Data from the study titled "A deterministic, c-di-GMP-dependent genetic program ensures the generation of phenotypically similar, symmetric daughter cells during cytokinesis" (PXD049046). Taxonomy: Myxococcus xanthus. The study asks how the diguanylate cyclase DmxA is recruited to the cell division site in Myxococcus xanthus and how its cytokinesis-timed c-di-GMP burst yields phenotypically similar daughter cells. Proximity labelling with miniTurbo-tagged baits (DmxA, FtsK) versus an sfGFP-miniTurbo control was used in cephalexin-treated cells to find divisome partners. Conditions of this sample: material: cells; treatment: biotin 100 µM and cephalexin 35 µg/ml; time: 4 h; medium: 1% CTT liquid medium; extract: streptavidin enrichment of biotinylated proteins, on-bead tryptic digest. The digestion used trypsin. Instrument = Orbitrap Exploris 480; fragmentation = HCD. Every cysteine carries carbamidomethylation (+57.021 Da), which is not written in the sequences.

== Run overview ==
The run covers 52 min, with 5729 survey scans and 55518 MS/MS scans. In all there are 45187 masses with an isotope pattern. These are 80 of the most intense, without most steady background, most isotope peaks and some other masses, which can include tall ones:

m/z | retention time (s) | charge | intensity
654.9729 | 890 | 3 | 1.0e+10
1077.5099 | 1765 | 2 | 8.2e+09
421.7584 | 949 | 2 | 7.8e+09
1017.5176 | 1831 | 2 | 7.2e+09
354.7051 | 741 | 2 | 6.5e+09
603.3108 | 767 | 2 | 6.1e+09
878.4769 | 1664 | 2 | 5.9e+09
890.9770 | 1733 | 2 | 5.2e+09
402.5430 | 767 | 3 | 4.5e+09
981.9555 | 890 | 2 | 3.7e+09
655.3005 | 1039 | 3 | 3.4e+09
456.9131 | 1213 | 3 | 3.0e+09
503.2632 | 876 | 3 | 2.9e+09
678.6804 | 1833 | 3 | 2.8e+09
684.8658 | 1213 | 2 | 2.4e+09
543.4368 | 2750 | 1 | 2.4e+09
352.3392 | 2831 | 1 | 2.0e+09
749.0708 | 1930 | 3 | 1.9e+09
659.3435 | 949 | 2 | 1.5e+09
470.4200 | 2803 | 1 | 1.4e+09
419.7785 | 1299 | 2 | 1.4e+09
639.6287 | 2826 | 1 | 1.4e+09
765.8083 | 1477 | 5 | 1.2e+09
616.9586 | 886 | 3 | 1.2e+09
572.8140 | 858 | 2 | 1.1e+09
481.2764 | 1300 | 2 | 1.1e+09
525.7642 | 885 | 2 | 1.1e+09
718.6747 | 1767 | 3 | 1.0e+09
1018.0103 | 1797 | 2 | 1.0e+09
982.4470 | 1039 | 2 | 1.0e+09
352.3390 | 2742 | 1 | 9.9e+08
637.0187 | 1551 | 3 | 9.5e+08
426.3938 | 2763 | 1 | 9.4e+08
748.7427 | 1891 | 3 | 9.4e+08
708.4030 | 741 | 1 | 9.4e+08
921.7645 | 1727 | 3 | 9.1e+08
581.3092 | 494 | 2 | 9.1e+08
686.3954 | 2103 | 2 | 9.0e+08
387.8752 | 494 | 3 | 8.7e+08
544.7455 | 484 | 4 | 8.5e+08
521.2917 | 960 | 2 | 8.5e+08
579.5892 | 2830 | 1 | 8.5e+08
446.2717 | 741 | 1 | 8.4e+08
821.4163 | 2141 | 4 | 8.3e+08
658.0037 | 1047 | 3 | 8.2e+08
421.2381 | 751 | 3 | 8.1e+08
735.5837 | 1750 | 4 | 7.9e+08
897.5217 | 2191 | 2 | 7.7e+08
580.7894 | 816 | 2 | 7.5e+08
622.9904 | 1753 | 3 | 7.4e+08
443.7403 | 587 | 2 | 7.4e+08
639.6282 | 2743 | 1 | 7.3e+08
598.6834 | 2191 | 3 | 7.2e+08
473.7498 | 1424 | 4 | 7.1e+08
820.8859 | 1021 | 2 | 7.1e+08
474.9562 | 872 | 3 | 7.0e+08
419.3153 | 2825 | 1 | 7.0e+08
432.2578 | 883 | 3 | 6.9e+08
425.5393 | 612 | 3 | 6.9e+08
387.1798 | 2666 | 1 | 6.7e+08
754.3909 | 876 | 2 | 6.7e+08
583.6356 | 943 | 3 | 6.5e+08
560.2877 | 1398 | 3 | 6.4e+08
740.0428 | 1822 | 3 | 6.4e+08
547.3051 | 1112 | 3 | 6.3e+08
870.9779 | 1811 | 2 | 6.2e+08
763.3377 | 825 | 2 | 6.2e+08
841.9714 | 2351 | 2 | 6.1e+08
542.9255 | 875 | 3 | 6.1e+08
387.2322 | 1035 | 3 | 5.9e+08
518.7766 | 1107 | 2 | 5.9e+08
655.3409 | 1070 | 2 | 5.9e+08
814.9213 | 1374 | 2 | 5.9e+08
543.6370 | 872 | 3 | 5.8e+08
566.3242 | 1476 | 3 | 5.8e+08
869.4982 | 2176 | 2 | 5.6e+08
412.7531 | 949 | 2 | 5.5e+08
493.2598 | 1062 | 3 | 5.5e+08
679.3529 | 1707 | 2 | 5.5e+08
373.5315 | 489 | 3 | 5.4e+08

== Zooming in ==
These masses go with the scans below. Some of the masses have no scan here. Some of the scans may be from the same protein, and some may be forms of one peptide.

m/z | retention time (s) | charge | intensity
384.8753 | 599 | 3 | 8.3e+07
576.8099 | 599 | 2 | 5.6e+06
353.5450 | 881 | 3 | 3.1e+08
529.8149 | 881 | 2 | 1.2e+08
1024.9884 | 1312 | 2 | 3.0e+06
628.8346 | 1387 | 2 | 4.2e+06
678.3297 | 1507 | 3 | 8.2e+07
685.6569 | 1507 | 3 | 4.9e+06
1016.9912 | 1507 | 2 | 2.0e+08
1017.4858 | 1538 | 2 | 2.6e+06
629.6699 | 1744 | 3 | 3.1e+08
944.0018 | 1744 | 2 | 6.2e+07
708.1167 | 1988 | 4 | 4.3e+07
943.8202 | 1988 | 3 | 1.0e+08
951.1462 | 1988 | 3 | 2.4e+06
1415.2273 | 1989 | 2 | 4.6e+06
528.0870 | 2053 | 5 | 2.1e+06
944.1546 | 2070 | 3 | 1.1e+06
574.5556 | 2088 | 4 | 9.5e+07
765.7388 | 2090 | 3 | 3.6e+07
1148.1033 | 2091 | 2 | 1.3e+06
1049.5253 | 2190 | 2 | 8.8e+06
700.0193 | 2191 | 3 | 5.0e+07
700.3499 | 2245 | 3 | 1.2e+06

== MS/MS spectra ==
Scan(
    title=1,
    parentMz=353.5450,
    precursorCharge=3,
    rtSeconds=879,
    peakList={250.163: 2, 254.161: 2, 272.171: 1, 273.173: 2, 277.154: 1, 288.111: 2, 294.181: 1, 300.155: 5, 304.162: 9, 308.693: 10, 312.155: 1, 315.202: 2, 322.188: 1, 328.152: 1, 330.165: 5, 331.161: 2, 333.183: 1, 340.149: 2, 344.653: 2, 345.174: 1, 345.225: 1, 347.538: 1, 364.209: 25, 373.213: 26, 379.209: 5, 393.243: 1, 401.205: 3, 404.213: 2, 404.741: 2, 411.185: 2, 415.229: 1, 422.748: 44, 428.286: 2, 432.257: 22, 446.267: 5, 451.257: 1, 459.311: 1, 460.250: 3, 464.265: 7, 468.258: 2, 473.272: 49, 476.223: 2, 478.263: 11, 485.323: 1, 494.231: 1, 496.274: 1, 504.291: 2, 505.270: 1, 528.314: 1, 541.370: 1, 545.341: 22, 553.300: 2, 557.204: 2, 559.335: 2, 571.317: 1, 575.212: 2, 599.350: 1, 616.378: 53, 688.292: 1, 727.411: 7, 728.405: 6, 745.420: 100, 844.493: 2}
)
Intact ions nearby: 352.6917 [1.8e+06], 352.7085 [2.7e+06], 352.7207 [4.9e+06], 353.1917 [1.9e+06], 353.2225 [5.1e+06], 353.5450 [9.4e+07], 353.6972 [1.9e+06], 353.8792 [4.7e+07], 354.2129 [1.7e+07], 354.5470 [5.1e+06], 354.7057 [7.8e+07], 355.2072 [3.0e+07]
Annotated peaks: y2 = 304.162, y3 = 432.257, y4 = 545.341, y4 2+ = 273.173, y5 = 616.378, y5 2+ = 308.693, y6 = 745.420, y6 2+ = 373.213, y7 = 844.493, y7 2+ = 422.748, y8 2+ = 473.272, y3-NH3 = 415.229, y4-NH3 = 528.314, y5-NH3 = 599.350, y6-H2O = 727.411, y6-H2O 2+ = 364.209, y8-H2O 2+ = 464.265, b5-H2O = 496.274, parent-H2O 3+ = 347.538, int VEA = 300.155, int TVE-H2O = 312.155, int TVE = 330.165, int TVEA = 401.205
Shortlist:
1) LTVEALKER - 0.99

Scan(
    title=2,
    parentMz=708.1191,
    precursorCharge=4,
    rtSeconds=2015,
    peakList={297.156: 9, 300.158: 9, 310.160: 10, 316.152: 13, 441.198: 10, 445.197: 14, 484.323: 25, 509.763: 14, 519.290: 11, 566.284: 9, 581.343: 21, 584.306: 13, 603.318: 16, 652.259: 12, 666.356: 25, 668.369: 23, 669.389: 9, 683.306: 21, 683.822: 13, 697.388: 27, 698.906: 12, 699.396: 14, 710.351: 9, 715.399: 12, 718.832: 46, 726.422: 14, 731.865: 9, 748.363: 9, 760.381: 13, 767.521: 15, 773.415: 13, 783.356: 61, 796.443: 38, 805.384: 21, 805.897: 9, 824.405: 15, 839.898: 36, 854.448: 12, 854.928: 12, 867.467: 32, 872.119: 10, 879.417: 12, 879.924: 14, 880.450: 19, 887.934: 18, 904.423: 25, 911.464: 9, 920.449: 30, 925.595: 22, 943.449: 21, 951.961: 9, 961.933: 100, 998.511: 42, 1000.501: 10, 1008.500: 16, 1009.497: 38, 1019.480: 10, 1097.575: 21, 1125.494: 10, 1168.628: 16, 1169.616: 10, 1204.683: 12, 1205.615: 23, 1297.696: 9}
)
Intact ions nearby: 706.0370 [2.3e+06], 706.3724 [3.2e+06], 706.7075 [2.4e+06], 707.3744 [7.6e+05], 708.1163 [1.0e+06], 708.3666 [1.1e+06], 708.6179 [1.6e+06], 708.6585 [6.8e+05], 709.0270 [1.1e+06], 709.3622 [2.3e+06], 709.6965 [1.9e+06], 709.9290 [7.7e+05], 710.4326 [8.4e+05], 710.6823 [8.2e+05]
Annotated peaks: y5 = 581.343, y6 = 668.369, y7 = 796.443, y8 = 867.467, y9 = 998.511, y10 = 1097.575, y11 = 1168.628, y16 2+ = 887.934, y17 2+ = 951.961, y18 2+ = 1008.500, b8 = 715.399, y16-NH3 2+ = 879.417, y17-NH3 2+ = 943.449, y22-H2O 2+ = 1205.615, b4-H2O = 297.156, b7-H2O = 584.306, b8-H2O = 697.388, int EAV = 300.158, y16-NH3 2+ M+1 = 879.924
Shortlist:
1) AATASTVLVLQQSDFEAVMAQSPSLHK - 0.90

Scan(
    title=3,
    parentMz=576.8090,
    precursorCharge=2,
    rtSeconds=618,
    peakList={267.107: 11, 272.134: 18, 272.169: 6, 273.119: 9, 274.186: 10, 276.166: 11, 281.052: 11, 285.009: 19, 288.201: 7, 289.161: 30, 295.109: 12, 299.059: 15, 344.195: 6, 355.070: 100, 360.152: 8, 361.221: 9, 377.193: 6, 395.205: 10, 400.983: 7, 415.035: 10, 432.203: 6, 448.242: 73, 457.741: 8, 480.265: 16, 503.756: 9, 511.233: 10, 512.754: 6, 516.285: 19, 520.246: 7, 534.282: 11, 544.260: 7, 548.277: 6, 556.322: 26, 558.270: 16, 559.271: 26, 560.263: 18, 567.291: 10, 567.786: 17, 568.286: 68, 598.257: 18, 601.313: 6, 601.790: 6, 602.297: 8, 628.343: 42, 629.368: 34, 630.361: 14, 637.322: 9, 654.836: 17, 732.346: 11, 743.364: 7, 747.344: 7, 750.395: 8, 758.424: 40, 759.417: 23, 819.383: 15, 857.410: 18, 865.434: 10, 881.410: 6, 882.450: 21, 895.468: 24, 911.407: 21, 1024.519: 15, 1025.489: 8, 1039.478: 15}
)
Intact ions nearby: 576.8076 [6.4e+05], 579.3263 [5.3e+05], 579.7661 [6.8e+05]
Annotated peaks: y2 = 289.161, y4 = 516.285, y5 = 629.368, y6 = 758.424, y7 = 895.468, y7 2+ = 448.242, y8 = 1024.519, y8 2+ = 512.754, b3 = 395.205, b5 = 637.322, y2-NH3 = 272.134, y8-H2O 2+ = 503.756, b3-H2O = 377.193, parent-NH3 2+ = 568.286
Shortlist:
1) KEHELINNR - 0.99

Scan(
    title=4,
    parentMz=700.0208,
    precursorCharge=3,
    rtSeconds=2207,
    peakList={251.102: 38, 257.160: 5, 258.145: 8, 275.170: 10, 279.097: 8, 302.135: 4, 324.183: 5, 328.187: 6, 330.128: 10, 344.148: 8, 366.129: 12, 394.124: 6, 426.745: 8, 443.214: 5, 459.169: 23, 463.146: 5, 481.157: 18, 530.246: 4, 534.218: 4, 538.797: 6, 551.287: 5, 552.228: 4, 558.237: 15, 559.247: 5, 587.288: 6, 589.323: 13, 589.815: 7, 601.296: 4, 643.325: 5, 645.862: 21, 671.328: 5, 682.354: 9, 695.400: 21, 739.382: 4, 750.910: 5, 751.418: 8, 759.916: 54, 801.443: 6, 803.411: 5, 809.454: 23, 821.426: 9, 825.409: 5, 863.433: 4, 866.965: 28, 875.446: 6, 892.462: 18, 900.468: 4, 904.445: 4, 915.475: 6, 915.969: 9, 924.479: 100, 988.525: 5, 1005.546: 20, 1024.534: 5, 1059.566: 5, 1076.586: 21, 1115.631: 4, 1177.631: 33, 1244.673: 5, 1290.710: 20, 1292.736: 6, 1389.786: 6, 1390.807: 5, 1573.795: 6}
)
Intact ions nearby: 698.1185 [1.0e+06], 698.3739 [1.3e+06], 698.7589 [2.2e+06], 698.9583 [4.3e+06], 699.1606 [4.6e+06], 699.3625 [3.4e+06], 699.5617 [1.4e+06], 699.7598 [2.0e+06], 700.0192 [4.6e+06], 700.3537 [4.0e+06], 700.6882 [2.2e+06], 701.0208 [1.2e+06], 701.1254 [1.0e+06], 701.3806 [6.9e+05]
Annotated peaks: y2 = 275.170, y4 = 551.287, y6 = 821.426, y7 = 892.462, y8 = 1005.546, y9 = 1076.586, y9 2+ = 538.797, y10 = 1177.631, y10 2+ = 589.323, y11 = 1290.710, y11 2+ = 645.862, y12 = 1389.786, y12 2+ = 695.400, y13 2+ = 759.916, y14 2+ = 809.454, y15 2+ = 866.965, y16 2+ = 924.479, b2 = 251.102, b3 = 366.129, b4 = 481.157, y2-H2O = 257.160, y2-NH3 = 258.145, y6-H2O = 803.411, y8-NH3 = 988.525, y9-NH3 = 1059.566, y13-H2O 2+ = 750.910, y16-H2O 2+ = 915.475, y16-NH3 2+ = 915.969, b4-H2O = 463.146, int YD = 279.097, int VEV = 328.187, int DDV = 330.128, int DVE = 344.148, int YDD = 394.124, int DVEV = 443.214, int DDVE = 459.169, y13-H2O 2+ M+1 = 751.418
Shortlist:
1) SYDDVEVLTALANRFEQK - 0.99

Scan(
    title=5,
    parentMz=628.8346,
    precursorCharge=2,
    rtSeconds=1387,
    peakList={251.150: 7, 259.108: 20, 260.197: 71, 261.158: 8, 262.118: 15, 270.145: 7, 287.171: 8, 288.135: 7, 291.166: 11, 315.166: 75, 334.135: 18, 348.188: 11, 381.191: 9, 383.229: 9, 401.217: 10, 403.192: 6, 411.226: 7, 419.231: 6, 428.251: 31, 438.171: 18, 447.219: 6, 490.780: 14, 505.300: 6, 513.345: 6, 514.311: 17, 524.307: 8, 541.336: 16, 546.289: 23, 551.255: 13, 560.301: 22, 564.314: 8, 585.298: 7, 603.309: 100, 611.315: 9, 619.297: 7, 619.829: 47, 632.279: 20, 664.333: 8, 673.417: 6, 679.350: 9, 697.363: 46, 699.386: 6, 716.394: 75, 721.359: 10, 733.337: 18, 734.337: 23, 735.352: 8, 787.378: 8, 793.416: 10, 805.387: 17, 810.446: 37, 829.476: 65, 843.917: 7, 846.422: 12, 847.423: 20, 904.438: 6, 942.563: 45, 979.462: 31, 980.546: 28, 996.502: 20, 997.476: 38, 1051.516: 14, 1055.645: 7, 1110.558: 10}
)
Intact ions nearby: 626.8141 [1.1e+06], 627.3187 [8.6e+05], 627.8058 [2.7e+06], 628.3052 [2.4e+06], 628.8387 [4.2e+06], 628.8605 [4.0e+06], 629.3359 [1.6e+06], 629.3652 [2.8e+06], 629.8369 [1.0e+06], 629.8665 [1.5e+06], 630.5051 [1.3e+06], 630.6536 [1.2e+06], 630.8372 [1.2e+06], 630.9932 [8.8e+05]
Annotated peaks: y2 = 260.197, y7 = 810.446, y9 = 980.546, y9 2+ = 490.780, y10 2+ = 564.314, b3 = 334.135, b4 = 447.219, b5 = 560.301, b6 = 697.363, b9 = 997.476, b10 = 1110.558, y4-H2O = 428.251, y7-NH3 = 793.416, b2-H2O = 259.108, b6-H2O = 679.350, b9-H2O = 979.462, a4 = 419.231, parent-H2O 2+ = 619.829, int HNAD = 438.171
Shortlist:
1) EFGLLHNADLK - 0.99
Looks chimeric with: SNILLLGPTGSGK, charge 2, m/z 628.86; its peaks: y3 = 291.166, b3 = 315.166, y4 = 348.188, b5 = 541.336, y6 = 546.289, y7 = 603.309, y8 = 716.394, y9 = 829.476, y10 = 942.563, y11 = 1055.645

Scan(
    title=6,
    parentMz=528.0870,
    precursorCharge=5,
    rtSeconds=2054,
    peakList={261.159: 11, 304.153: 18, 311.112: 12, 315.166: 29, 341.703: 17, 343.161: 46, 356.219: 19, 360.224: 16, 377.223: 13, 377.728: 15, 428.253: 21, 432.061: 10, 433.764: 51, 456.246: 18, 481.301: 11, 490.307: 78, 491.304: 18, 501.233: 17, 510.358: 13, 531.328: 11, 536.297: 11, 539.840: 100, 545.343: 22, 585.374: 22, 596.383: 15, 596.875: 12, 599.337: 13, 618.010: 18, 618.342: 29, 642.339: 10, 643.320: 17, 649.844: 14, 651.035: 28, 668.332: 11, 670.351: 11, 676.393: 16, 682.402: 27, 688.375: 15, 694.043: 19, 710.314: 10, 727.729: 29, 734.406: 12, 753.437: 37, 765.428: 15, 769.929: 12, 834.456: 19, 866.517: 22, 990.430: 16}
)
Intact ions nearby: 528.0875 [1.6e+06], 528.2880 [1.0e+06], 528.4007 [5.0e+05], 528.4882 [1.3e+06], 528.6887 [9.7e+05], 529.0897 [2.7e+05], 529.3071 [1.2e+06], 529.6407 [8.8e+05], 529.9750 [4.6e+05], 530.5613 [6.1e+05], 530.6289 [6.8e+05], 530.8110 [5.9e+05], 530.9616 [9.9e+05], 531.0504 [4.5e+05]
Annotated peaks: y2 = 261.159, y3 = 360.224, y5 = 545.343, y6 = 682.402, y6 2+ = 341.703, y7 = 753.437, y7 2+ = 377.223, y8 = 866.517, y8 2+ = 433.764, y9 2+ = 490.307, y10 2+ = 539.840, y11 2+ = 596.383, y12 2+ = 676.393, y17 3+ = 618.010, y18 3+ = 651.035, y19 3+ = 694.043, y20 3+ = 727.729, y21 3+ = 765.428, b4 = 343.161, b5 = 456.246, b13 2+ = 643.320, y10-NH3 2+ = 531.328, b7-H2O = 668.332, a4 = 315.166, a5 = 428.253, y17 3+ M+1 = 618.342
Shortlist:
1) AGDVITEVGKEADCIVLIAHGKVNK - 0.99

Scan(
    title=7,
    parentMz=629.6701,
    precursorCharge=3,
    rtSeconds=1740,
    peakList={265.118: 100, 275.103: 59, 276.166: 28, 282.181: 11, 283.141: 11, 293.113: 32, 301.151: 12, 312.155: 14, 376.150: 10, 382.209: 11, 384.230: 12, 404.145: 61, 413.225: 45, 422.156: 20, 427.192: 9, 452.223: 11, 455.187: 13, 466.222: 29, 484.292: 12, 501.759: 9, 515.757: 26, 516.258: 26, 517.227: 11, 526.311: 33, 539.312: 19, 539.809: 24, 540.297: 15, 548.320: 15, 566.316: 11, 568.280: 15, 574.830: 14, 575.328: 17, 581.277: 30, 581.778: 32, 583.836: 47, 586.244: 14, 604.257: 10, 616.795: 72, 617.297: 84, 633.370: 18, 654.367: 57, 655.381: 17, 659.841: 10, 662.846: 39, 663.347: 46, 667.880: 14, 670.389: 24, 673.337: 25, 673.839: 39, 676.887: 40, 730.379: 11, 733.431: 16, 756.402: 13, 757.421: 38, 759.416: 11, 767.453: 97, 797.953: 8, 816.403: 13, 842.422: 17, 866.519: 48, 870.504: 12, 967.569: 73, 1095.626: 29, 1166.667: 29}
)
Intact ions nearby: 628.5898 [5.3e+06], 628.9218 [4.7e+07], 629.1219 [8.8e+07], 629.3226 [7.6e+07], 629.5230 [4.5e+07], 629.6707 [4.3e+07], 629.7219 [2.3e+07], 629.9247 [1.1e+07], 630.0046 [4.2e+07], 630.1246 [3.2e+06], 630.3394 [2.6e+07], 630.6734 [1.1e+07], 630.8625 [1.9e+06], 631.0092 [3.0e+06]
Annotated peaks: y2 = 276.166, y3 = 413.225, y4 = 526.311, y5 = 654.367, y6 = 767.453, y6 2+ = 384.230, y7 = 866.519, y8 = 967.569, y8 2+ = 484.292, y9 = 1095.626, y9 2+ = 548.320, y10 = 1166.667, y10 2+ = 583.836, y11 2+ = 633.370, y12 2+ = 676.887, y13 2+ = 733.431, y14 2+ = 797.953, b2 = 293.113, b3 = 422.156, y9-H2O 2+ = 539.312, y9-NH3 2+ = 539.809, y10-H2O 2+ = 574.830, y10-NH3 2+ = 575.328, y12-H2O 2+ = 667.880, b2-H2O = 275.103, b3-H2O = 404.145, b4-H2O = 517.227, b5-H2O = 604.257, a2 = 265.118
Shortlist:
1) EYELSVAQTVLQIHTR - 0.99
Looks chimeric with: ATQDIHGAHVMALLGDSVTTDHISPAGNIAK, charge 5, m/z 628.92; its peaks: b3 = 301.151, y7 = 670.389, y8 = 757.421, y9 = 870.504

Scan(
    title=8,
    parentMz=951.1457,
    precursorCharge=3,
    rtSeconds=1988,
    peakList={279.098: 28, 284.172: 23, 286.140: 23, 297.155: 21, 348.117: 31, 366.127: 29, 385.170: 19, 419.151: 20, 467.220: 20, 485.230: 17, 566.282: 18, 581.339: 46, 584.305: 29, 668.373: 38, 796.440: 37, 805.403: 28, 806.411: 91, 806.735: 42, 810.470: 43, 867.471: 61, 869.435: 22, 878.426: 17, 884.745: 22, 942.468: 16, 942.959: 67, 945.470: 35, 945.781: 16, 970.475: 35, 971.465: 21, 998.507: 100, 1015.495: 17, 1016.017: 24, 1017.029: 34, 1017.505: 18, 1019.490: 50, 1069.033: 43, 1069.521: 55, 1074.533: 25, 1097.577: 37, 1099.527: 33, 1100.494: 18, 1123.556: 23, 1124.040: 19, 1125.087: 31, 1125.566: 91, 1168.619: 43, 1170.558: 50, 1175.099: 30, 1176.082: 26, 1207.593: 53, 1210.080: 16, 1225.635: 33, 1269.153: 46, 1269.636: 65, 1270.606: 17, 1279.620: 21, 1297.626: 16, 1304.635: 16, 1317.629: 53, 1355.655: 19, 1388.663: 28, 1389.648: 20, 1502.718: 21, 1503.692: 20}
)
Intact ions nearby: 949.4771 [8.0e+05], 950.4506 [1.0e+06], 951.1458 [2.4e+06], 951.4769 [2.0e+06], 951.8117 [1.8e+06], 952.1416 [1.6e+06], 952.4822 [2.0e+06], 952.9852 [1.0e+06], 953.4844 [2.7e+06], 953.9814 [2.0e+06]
Relative to scan 2, this peptide measures about 21.97 Da heavier. Recurring here: scan 2's y5, y6, y7, y8, y9, y10 and y11. Shifted by that mass, divided by the ion's charge: scan 2's y18 2+ to 1019.490.
Annotated peaks: y2 = 284.172, y5 = 581.339, y6 = 668.373, y7 = 796.440, y8 = 867.471, y9 = 998.507, y10 = 1097.577, y11 = 1168.619, y18 2+ = 1019.490, y19 2+ = 1069.033, y20 2+ = 1125.566, y21 2+ = 1175.099, y22 2+ = 1225.635, y23 2+ = 1269.153, b4-H2O = 297.155, b6-H2O = 485.230, b7-H2O = 584.305, parent-NH3 3+ = 945.470
Shortlist:
1) AATASTVLVLQQSDFEAVMAQSPSLHK + a sodium ion in place of a proton (+21.982 Da) (site open) - 0.90

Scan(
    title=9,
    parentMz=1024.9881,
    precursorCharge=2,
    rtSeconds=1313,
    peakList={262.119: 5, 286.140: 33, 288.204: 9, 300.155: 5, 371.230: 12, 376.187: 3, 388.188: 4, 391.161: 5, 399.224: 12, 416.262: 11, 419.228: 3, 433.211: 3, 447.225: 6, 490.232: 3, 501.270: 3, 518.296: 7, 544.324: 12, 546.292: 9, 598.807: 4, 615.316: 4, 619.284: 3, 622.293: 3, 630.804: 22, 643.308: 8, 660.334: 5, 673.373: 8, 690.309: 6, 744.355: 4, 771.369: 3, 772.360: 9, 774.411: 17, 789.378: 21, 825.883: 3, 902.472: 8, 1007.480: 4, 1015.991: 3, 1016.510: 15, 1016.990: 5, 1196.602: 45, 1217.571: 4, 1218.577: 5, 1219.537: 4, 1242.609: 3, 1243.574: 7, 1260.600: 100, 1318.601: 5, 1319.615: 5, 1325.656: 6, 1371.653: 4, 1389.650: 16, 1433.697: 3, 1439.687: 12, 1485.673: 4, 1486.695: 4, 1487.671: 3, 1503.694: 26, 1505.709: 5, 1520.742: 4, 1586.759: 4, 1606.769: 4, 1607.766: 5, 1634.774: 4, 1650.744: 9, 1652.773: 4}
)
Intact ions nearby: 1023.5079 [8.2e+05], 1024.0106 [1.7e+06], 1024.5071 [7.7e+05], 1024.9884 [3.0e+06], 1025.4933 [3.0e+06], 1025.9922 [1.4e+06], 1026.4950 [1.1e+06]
Annotated peaks: y2 = 288.204, y3 = 416.262, y4 = 544.324, y5 = 673.373, y6 = 774.411, y7 = 902.472, y8 = 1016.510, y10 = 1260.600, y10 2+ = 630.804, y11 = 1389.650, y12 = 1503.694, y13 = 1650.744, y13 2+ = 825.883, b3 = 286.140, b4 = 399.224, b5 = 546.292, b6 = 660.334, b7 = 789.378, y10-CH4SO = 1196.602, y10-NH3 = 1243.574, y10-CH4SO 2+ = 598.807, y10-NH3 2+ = 622.293, y12-CH4SO = 1439.687, y12-H2O = 1485.673, y13-CH4SO = 1586.759, b6-NH3 = 643.308, b7-H2O = 771.369, b7-NH3 = 772.360, a4 = 371.230, a5 = 518.296, parent-H2O 2+ = 1015.991, int FN = 262.119, int ADL = 300.155, int DLF = 376.187, int FNE = 391.161, int ADLF = 447.225, int DLFN = 490.232
Shortlist:
1) VADLFNEPM[Oxidation]NQTEQQLR - 0.99

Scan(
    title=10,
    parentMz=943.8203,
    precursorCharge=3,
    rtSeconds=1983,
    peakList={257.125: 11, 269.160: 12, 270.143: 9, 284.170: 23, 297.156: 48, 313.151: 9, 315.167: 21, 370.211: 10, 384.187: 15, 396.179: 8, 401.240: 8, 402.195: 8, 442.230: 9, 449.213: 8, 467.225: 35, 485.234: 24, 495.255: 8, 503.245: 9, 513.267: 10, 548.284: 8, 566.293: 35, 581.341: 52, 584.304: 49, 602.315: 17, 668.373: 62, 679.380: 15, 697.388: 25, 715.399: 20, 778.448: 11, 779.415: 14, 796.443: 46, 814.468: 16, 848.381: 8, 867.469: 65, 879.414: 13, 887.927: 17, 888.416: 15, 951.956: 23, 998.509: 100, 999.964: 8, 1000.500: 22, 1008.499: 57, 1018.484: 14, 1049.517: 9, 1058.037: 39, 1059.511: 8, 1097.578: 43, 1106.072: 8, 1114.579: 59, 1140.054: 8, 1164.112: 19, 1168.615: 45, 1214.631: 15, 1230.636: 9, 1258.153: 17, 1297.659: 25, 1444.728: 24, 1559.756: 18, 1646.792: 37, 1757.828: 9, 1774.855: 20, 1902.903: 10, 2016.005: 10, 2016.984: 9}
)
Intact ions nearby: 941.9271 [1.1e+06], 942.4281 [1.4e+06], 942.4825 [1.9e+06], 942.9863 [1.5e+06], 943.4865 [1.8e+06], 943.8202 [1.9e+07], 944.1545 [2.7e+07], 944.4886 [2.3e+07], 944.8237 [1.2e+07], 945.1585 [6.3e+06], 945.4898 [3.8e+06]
Same neutral mass as scan 2, in a different charge state. The peaks in common include scan 2's y6, y8, y9, y10, y11, y16 2+, y17 2+ and y18 2+.
Annotated peaks: y2 = 284.170, y5 = 581.341, y6 = 668.373, y8 = 867.469, y9 = 998.509, y10 = 1097.578, y11 = 1168.615, y12 = 1297.659, y13 = 1444.728, y14 = 1559.756, y15 = 1646.792, y16 = 1774.855, y16 2+ = 887.927, y17 = 1902.903, y17 2+ = 951.956, y18 = 2016.005, y18 2+ = 1008.499, y19 2+ = 1058.037, y20 2+ = 1114.579, y21 2+ = 1164.112, y22 2+ = 1214.631, y23 2+ = 1258.153, b4 = 315.167, b5 = 402.195, b6 = 503.245, b7 = 602.315, b8 = 715.399, b9 = 814.468, y16-NH3 = 1757.828, y16-NH3 2+ = 879.414, y19-NH3 2+ = 1049.517, b4-H2O = 297.156, b5-H2O = 384.187, b6-H2O = 485.234, b7-H2O = 584.304, b8-H2O = 697.388, b20-NH3 = 2016.984, int QQ = 257.125, int QSP = 313.151, int LQQ = 370.211, int STVL = 401.240
Shortlist:
1) AATASTVLVLQQSDFEAVMAQSPSLHK - 0.99

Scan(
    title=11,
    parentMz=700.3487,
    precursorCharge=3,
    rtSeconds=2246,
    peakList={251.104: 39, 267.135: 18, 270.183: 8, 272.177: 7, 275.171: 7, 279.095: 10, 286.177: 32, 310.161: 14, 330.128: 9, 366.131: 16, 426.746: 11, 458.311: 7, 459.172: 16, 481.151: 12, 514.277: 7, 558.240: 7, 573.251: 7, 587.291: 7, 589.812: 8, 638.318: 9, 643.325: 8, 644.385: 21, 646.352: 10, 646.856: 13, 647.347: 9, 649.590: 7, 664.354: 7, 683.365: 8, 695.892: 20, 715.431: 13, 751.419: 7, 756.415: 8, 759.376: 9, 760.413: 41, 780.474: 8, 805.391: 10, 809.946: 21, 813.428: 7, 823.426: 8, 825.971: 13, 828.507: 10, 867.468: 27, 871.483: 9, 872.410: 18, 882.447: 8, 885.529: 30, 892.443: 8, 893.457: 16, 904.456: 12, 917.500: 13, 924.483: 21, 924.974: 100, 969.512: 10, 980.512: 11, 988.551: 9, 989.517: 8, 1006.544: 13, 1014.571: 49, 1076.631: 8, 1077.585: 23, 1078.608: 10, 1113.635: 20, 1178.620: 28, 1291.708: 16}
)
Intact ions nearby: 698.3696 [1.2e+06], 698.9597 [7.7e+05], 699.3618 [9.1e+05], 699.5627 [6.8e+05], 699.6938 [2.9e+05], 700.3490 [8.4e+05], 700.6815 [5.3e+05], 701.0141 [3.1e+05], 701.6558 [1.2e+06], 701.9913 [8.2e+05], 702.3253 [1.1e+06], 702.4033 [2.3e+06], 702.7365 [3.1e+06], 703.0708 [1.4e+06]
Against scan 4, the neutral mass is about 0.98 Da heavier. Recurring here: that scan's b2, b3, b4 and y2. Moved by the same mass, divided by the ion's charge: that scan's y7 to 893.457, y8 to 1006.544, y9 to 1077.585, y10 to 1178.620, y10 2+ to 589.812.
Annotated peaks: y2 = 275.171, y7 = 893.457, y8 = 1006.544, y9 = 1077.585, y10 = 1178.620, y10 2+ = 589.812, y11 = 1291.708, y11 2+ = 646.352, y12 2+ = 695.892, y13 2+ = 760.413, y14 2+ = 809.946, y15 2+ = 867.468, y16 2+ = 924.974, b2 = 251.104, b3 = 366.131, b4 = 481.151, y4-H2O 2+ = 267.135, y6-NH3 = 805.391, y8-NH3 = 989.517, y13-H2O 2+ = 751.419, int LTA = 286.177, int DDV = 330.128, int DDVE = 459.172, y11 2+ M+1 = 646.856
Shortlist:
1) SYDDVEVLTALAN[Deamidated]RFEQK - 0.85

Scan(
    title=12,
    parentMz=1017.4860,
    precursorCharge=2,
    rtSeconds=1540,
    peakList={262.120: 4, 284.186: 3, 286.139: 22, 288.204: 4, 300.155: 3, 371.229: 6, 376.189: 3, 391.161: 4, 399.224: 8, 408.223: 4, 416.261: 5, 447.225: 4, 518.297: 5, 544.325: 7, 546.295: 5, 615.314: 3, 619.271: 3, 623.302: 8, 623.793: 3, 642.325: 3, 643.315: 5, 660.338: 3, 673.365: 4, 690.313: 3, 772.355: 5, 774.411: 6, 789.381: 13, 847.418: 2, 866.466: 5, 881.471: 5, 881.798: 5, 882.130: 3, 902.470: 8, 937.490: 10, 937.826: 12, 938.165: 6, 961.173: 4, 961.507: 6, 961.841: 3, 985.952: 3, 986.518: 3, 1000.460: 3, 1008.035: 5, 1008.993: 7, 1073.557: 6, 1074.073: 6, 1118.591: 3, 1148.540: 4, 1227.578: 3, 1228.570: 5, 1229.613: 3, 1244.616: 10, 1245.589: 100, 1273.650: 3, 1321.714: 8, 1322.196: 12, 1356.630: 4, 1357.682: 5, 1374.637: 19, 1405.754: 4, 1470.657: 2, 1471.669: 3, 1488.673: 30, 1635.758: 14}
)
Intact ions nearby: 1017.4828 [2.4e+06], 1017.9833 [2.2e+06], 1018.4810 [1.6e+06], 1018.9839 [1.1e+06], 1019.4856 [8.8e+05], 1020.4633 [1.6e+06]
Relative to scan 9, the neutral mass is about 15.00 Da lighter. Shared peaks include scan 9's b6, b7, y2, y3, y4, y5, y6 and y7. Moved by the same mass, divided by the ion's charge: scan 9's y10 to 1245.589, y10 2+ to 623.302, y11 to 1374.637, y12 to 1488.673, y13 to 1635.758.
Annotated peaks: y2 = 288.204, y3 = 416.261, y4 = 544.325, y5 = 673.365, y6 = 774.411, y7 = 902.470, y9 = 1148.540, y10 = 1245.589, y10 2+ = 623.302, y11 = 1374.637, y12 = 1488.673, y13 = 1635.758, b3 = 286.139, b4 = 399.224, b5 = 546.295, b6 = 660.338, b7 = 789.381, y10-H2O = 1227.578, y10-NH3 = 1228.570, y11-H2O = 1356.630, y12-H2O = 1470.657, y12-NH3 = 1471.669, b6-H2O = 642.325, b6-NH3 = 643.315, b7-NH3 = 772.355, b9-NH3 = 1000.460, a4 = 371.229, a5 = 518.297, int FN = 262.120, int ADL = 300.155, int DLF = 376.189, int FNE = 391.161, int ADLF = 447.225
Shortlist:
1) VADLFNEPMN[Deamidated]QTEQQLR - 0.98

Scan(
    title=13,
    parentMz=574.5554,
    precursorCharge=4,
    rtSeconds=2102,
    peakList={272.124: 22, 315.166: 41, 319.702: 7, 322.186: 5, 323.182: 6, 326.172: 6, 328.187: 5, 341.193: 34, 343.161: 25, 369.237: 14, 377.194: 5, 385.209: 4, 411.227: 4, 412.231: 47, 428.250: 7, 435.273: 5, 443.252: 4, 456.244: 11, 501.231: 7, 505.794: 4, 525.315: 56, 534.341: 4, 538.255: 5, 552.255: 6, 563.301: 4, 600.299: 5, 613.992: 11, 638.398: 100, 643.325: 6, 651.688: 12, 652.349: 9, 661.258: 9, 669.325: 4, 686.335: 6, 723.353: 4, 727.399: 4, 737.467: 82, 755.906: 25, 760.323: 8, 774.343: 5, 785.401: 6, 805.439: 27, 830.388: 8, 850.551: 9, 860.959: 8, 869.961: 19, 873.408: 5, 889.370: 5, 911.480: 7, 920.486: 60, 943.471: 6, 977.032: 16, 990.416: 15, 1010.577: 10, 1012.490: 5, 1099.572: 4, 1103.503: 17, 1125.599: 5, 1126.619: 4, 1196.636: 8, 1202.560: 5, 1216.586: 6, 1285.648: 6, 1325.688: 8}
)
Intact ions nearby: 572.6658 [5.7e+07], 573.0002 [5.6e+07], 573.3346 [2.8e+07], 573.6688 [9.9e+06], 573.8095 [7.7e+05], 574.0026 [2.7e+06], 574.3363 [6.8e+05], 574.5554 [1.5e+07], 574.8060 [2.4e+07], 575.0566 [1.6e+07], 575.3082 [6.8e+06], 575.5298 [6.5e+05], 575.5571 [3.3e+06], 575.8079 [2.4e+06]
Relative to scan 6, the neutral mass is about 341.21 Da lighter. Shared peaks include scan 6's b4 and b5. Shifted by that mass, divided by the ion's charge: scan 6's y6 to 341.193 (y3 here), y7 to 412.231 (y4 here), y8 to 525.315 (y5 here), y9 2+ to 319.702 (y6 2+ here), y10 2+ to 369.237 (y7 2+ here).
Annotated peaks: y3 = 341.193, y4 = 412.231, y5 = 525.315, y6 = 638.398, y6 2+ = 319.702, y7 = 737.467, y7 2+ = 369.237, y8 = 850.551, y9 = 1010.577, y9 2+ = 505.794, y10 = 1125.599, y11 = 1196.636, y12 = 1325.688, y13 2+ = 727.399, y14 2+ = 755.906, y15 2+ = 805.439, y16 2+ = 869.961, y17 2+ = 920.486, y17 3+ = 613.992, y18 2+ = 977.032, y18 3+ = 651.688, b4 = 343.161, b5 = 456.244, b7 = 686.335, b8 = 785.401, b11 = 1099.572, y3-H2O = 323.182, y16-H2O 2+ = 860.959, y17-H2O 2+ = 911.480, a4 = 315.166, a5 = 428.250, int GDV = 272.124, int IAH = 322.186, int DVI = 328.187, int GDVI = 385.209, int LIAH = 435.273, int VITE = 443.252
Shortlist:
1) AGDVITEVGKEADCIVLIAHGK - 0.99

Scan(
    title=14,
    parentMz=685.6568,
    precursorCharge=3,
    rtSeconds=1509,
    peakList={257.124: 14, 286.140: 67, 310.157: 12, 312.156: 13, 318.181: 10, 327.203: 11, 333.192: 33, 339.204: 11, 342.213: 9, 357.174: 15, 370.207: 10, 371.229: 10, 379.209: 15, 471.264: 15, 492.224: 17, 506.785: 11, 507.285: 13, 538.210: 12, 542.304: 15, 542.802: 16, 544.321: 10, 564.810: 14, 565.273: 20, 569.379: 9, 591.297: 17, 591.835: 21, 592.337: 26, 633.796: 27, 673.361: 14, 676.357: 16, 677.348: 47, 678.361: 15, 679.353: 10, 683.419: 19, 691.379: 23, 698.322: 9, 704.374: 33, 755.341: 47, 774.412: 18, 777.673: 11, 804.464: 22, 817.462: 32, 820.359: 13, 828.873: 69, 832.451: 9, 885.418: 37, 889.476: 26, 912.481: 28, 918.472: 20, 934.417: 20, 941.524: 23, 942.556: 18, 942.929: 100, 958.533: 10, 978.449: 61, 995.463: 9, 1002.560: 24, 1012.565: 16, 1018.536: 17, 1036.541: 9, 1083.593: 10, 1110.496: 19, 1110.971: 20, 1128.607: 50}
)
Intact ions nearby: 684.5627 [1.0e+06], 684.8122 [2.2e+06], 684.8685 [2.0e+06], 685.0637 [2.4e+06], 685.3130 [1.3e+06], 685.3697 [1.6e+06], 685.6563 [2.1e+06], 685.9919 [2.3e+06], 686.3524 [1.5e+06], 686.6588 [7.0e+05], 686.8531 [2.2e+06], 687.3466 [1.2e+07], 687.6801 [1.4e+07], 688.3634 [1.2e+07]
Relative to scan 9, this peptide measures about 5.99 Da heavier. The peaks in common include that scan's b3, y4, y5 and y6. Moved by the same mass, divided by the ion's charge: scan 9's y13 2+ to 828.873.
Annotated peaks: y4 = 544.321, y5 = 673.361, y6 = 774.412, y11 2+ = 698.322, y12 2+ = 755.341, y13 2+ = 828.873, y14 2+ = 885.418, y15 2+ = 942.929, y16 2+ = 978.449, b3 = 286.140, y9-H2O 2+ = 565.273, y13-NH3 2+ = 820.359, y15-NH3 2+ = 934.417, int QQL = 370.207
Shortlist:
1) VADLFNEPMNQTEQQLR plus a sodium ion in place of a proton (+21.982 Da), site not determined - 0.90

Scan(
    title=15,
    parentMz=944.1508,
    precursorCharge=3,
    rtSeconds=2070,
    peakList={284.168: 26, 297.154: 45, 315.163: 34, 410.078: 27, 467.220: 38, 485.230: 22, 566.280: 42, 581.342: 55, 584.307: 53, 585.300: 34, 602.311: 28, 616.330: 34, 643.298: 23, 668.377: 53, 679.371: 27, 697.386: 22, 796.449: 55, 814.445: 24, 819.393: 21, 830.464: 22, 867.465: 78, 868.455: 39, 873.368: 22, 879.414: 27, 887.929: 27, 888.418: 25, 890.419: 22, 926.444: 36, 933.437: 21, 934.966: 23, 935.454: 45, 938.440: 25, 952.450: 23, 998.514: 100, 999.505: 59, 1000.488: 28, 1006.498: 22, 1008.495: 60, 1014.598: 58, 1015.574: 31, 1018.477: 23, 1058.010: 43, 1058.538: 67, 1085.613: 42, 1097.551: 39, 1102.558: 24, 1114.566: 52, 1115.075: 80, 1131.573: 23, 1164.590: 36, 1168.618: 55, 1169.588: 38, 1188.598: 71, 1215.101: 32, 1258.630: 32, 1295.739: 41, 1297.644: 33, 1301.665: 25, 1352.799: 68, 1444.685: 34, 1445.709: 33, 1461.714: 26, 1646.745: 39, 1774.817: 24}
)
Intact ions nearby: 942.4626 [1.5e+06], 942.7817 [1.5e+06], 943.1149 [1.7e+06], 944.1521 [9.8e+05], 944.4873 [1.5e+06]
Annotated peaks: y2 = 284.168, y5 = 581.342, y6 = 668.377, y8 = 868.455, y9 = 999.505, y11 = 1169.588, y11 2+ = 585.300, y13 = 1445.709, y16 2+ = 888.418, y17 2+ = 952.450, y19 2+ = 1058.538, y20 2+ = 1115.075, y21 2+ = 1164.590, y22 2+ = 1215.101, y23 2+ = 1258.630, b4 = 315.163, b7 = 602.311, y16-H2O 2+ = 879.414, y18-NH3 2+ = 1000.488, b4-H2O = 297.154, b6-H2O = 485.230, b7-H2O = 584.307, b8-H2O = 697.386, b9-H2O = 796.449
Shortlist:
1) AATASTVLVLQQSDFEAVMAQ[Deamidated]SPSLHK - 0.30
2) AATASTVLVLQ[Deamidated]QSDFEAVMAQSPSLHK - 0.25
3) AATASTVLVLQQ[Deamidated]SDFEAVMAQSPSLHK - 0.15
4) AATASTVLVLQQSDFEAVMAQSPSLHK with an M+1 precursor - 0.15

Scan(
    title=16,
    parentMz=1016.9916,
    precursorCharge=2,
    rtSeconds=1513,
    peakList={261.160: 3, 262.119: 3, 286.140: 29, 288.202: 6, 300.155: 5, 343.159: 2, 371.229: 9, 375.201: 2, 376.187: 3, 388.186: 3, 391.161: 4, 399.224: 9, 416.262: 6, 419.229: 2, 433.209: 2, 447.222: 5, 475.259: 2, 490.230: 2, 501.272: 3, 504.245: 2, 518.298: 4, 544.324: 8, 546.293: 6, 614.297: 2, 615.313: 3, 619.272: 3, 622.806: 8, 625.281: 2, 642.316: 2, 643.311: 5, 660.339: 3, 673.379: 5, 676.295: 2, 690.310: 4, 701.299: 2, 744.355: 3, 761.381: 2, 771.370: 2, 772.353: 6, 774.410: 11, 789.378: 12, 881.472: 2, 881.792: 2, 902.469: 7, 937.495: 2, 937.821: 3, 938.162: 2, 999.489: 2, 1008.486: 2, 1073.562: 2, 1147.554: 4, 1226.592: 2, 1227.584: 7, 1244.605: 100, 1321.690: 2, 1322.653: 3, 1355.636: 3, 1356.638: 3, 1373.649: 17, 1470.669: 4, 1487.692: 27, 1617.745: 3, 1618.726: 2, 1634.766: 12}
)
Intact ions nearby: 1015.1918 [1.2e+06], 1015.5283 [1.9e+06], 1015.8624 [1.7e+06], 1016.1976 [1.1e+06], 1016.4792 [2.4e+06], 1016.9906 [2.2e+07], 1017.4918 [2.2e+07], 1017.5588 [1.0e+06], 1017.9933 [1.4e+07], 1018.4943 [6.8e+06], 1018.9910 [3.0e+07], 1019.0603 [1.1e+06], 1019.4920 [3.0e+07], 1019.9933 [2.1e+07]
Relative to scan 12, this peptide measures about 0.99 Da lighter. Recurring here: scan 12's b5, b6, b7, y2, y3, y4, y6 and y7. Shifted by that mass, divided by the ion's charge: scan 12's y9 to 1147.554, y10 to 1244.605, y10 2+ to 622.806, y11 to 1373.649, y12 to 1487.692.
Annotated peaks: y2 = 288.202, y3 = 416.262, y4 = 544.324, y6 = 774.410, y7 = 902.469, y9 = 1147.554, y10 = 1244.605, y10 2+ = 622.806, y11 = 1373.649, y12 = 1487.692, y12 2+ = 744.355, y13 = 1634.766, b3 = 286.140, b4 = 399.224, b5 = 546.293, b6 = 660.339, b7 = 789.378, y8-NH3 = 999.489, y10-H2O = 1226.592, y10-NH3 = 1227.584, y10-NH3 2+ = 614.297, y11-H2O = 1355.636, y12-NH3 = 1470.669, b6-NH3 = 643.311, b7-H2O = 771.370, b7-NH3 = 772.353, a4 = 371.229, a5 = 518.298, a7 = 761.381, parent-NH3 2+ = 1008.486, int LF = 261.160, int FN = 262.119, int ADL = 300.155, int LFN = 375.201, int DLF = 376.187, int FNE = 391.161, int ADLF = 447.222, int DLFN = 490.230, int LFNE = 504.245, y11-H2O M+1 = 1356.638
Shortlist:
1) VADLFNEPMNQTEQQLR - 0.99

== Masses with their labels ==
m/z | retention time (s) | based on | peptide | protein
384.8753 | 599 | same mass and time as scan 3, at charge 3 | KEHELINNR | Cyclic nucleotide-binding domain protein (Q1CYZ6)
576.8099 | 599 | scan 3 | KEHELINNR | Cyclic nucleotide-binding domain protein (Q1CYZ6)
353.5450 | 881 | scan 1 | LTVEALKER | Cyclic nucleotide-binding domain protein (Q1CYZ6)
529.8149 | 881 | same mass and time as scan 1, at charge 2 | LTVEALKER | Cyclic nucleotide-binding domain protein (Q1CYZ6)
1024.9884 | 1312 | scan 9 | VADLFNEPM[Oxidation]NQTEQQLR | Cyclic nucleotide-binding domain protein (Q1CYZ6)
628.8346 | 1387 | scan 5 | EFGLLHNADLK | Cyclic nucleotide-binding domain protein (Q1CYZ6)
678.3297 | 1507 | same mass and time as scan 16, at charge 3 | VADLFNEPMNQTEQQLR | Cyclic nucleotide-binding domain protein (Q1CYZ6)
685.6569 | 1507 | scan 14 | VADLFNEPMNQTEQQLR with a sodium ion in place of a proton (+21.982 Da) (unlocalised) | Cyclic nucleotide-binding domain protein (Q1CYZ6)
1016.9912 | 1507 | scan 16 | VADLFNEPMNQTEQQLR | Cyclic nucleotide-binding domain protein (Q1CYZ6)
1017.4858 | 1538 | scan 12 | VADLFNEPMN[Deamidated]QTEQQLR | Cyclic nucleotide-binding domain protein (Q1CYZ6)
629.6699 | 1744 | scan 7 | EYELSVAQTVLQIHTR | Cyclic nucleotide-binding domain protein (Q1CYZ6)
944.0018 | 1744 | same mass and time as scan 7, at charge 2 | EYELSVAQTVLQIHTR | Cyclic nucleotide-binding domain protein (Q1CYZ6)
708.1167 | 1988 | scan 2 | AATASTVLVLQQSDFEAVMAQSPSLHK | Cyclic nucleotide-binding domain protein (Q1CYZ6)
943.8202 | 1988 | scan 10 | AATASTVLVLQQSDFEAVMAQSPSLHK | Cyclic nucleotide-binding domain protein (Q1CYZ6)
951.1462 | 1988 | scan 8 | AATASTVLVLQQSDFEAVMAQSPSLHK, carrying a sodium ion in place of a proton (+21.982 Da) at an undetermined site | Cyclic nucleotide-binding domain protein (Q1CYZ6)
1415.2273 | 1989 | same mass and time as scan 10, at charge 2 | AATASTVLVLQQSDFEAVMAQSPSLHK | Cyclic nucleotide-binding domain protein (Q1CYZ6)
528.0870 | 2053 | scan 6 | AGDVITEVGKEADCIVLIAHGKVNK | Cyclic nucleotide-binding domain protein (Q1CYZ6)
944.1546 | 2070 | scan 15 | AATASTVLVLQQSDFEAVMAQ[Deamidated]SPSLHK (modification uncertain) | Cyclic nucleotide-binding domain protein (Q1CYZ6)
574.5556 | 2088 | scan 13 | AGDVITEVGKEADCIVLIAHGK | Cyclic nucleotide-binding domain protein (Q1CYZ6)
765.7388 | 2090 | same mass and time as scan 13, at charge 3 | AGDVITEVGKEADCIVLIAHGK | Cyclic nucleotide-binding domain protein (Q1CYZ6)
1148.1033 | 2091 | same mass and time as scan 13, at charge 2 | AGDVITEVGKEADCIVLIAHGK | Cyclic nucleotide-binding domain protein (Q1CYZ6)
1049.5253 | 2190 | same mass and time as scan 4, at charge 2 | SYDDVEVLTALANRFEQK | Cyclic nucleotide-binding domain protein (Q1CYZ6)
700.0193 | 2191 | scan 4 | SYDDVEVLTALANRFEQK | Cyclic nucleotide-binding domain protein (Q1CYZ6)
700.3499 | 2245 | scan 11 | SYDDVEVLTALAN[Deamidated]RFEQK | Cyclic nucleotide-binding domain protein (Q1CYZ6)

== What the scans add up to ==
- Scans 1, 2, 3, 4, 5, 6, 7, 8, 9, 10, 11, 12, 13, 14, 15 and 16: 9 peptides of Cyclic nucleotide-binding domain protein (MXAN_6248, Q1CYZ6). These scans cover residues 97-114, 118-142, 181-207 and 253-314 of its 469 residues.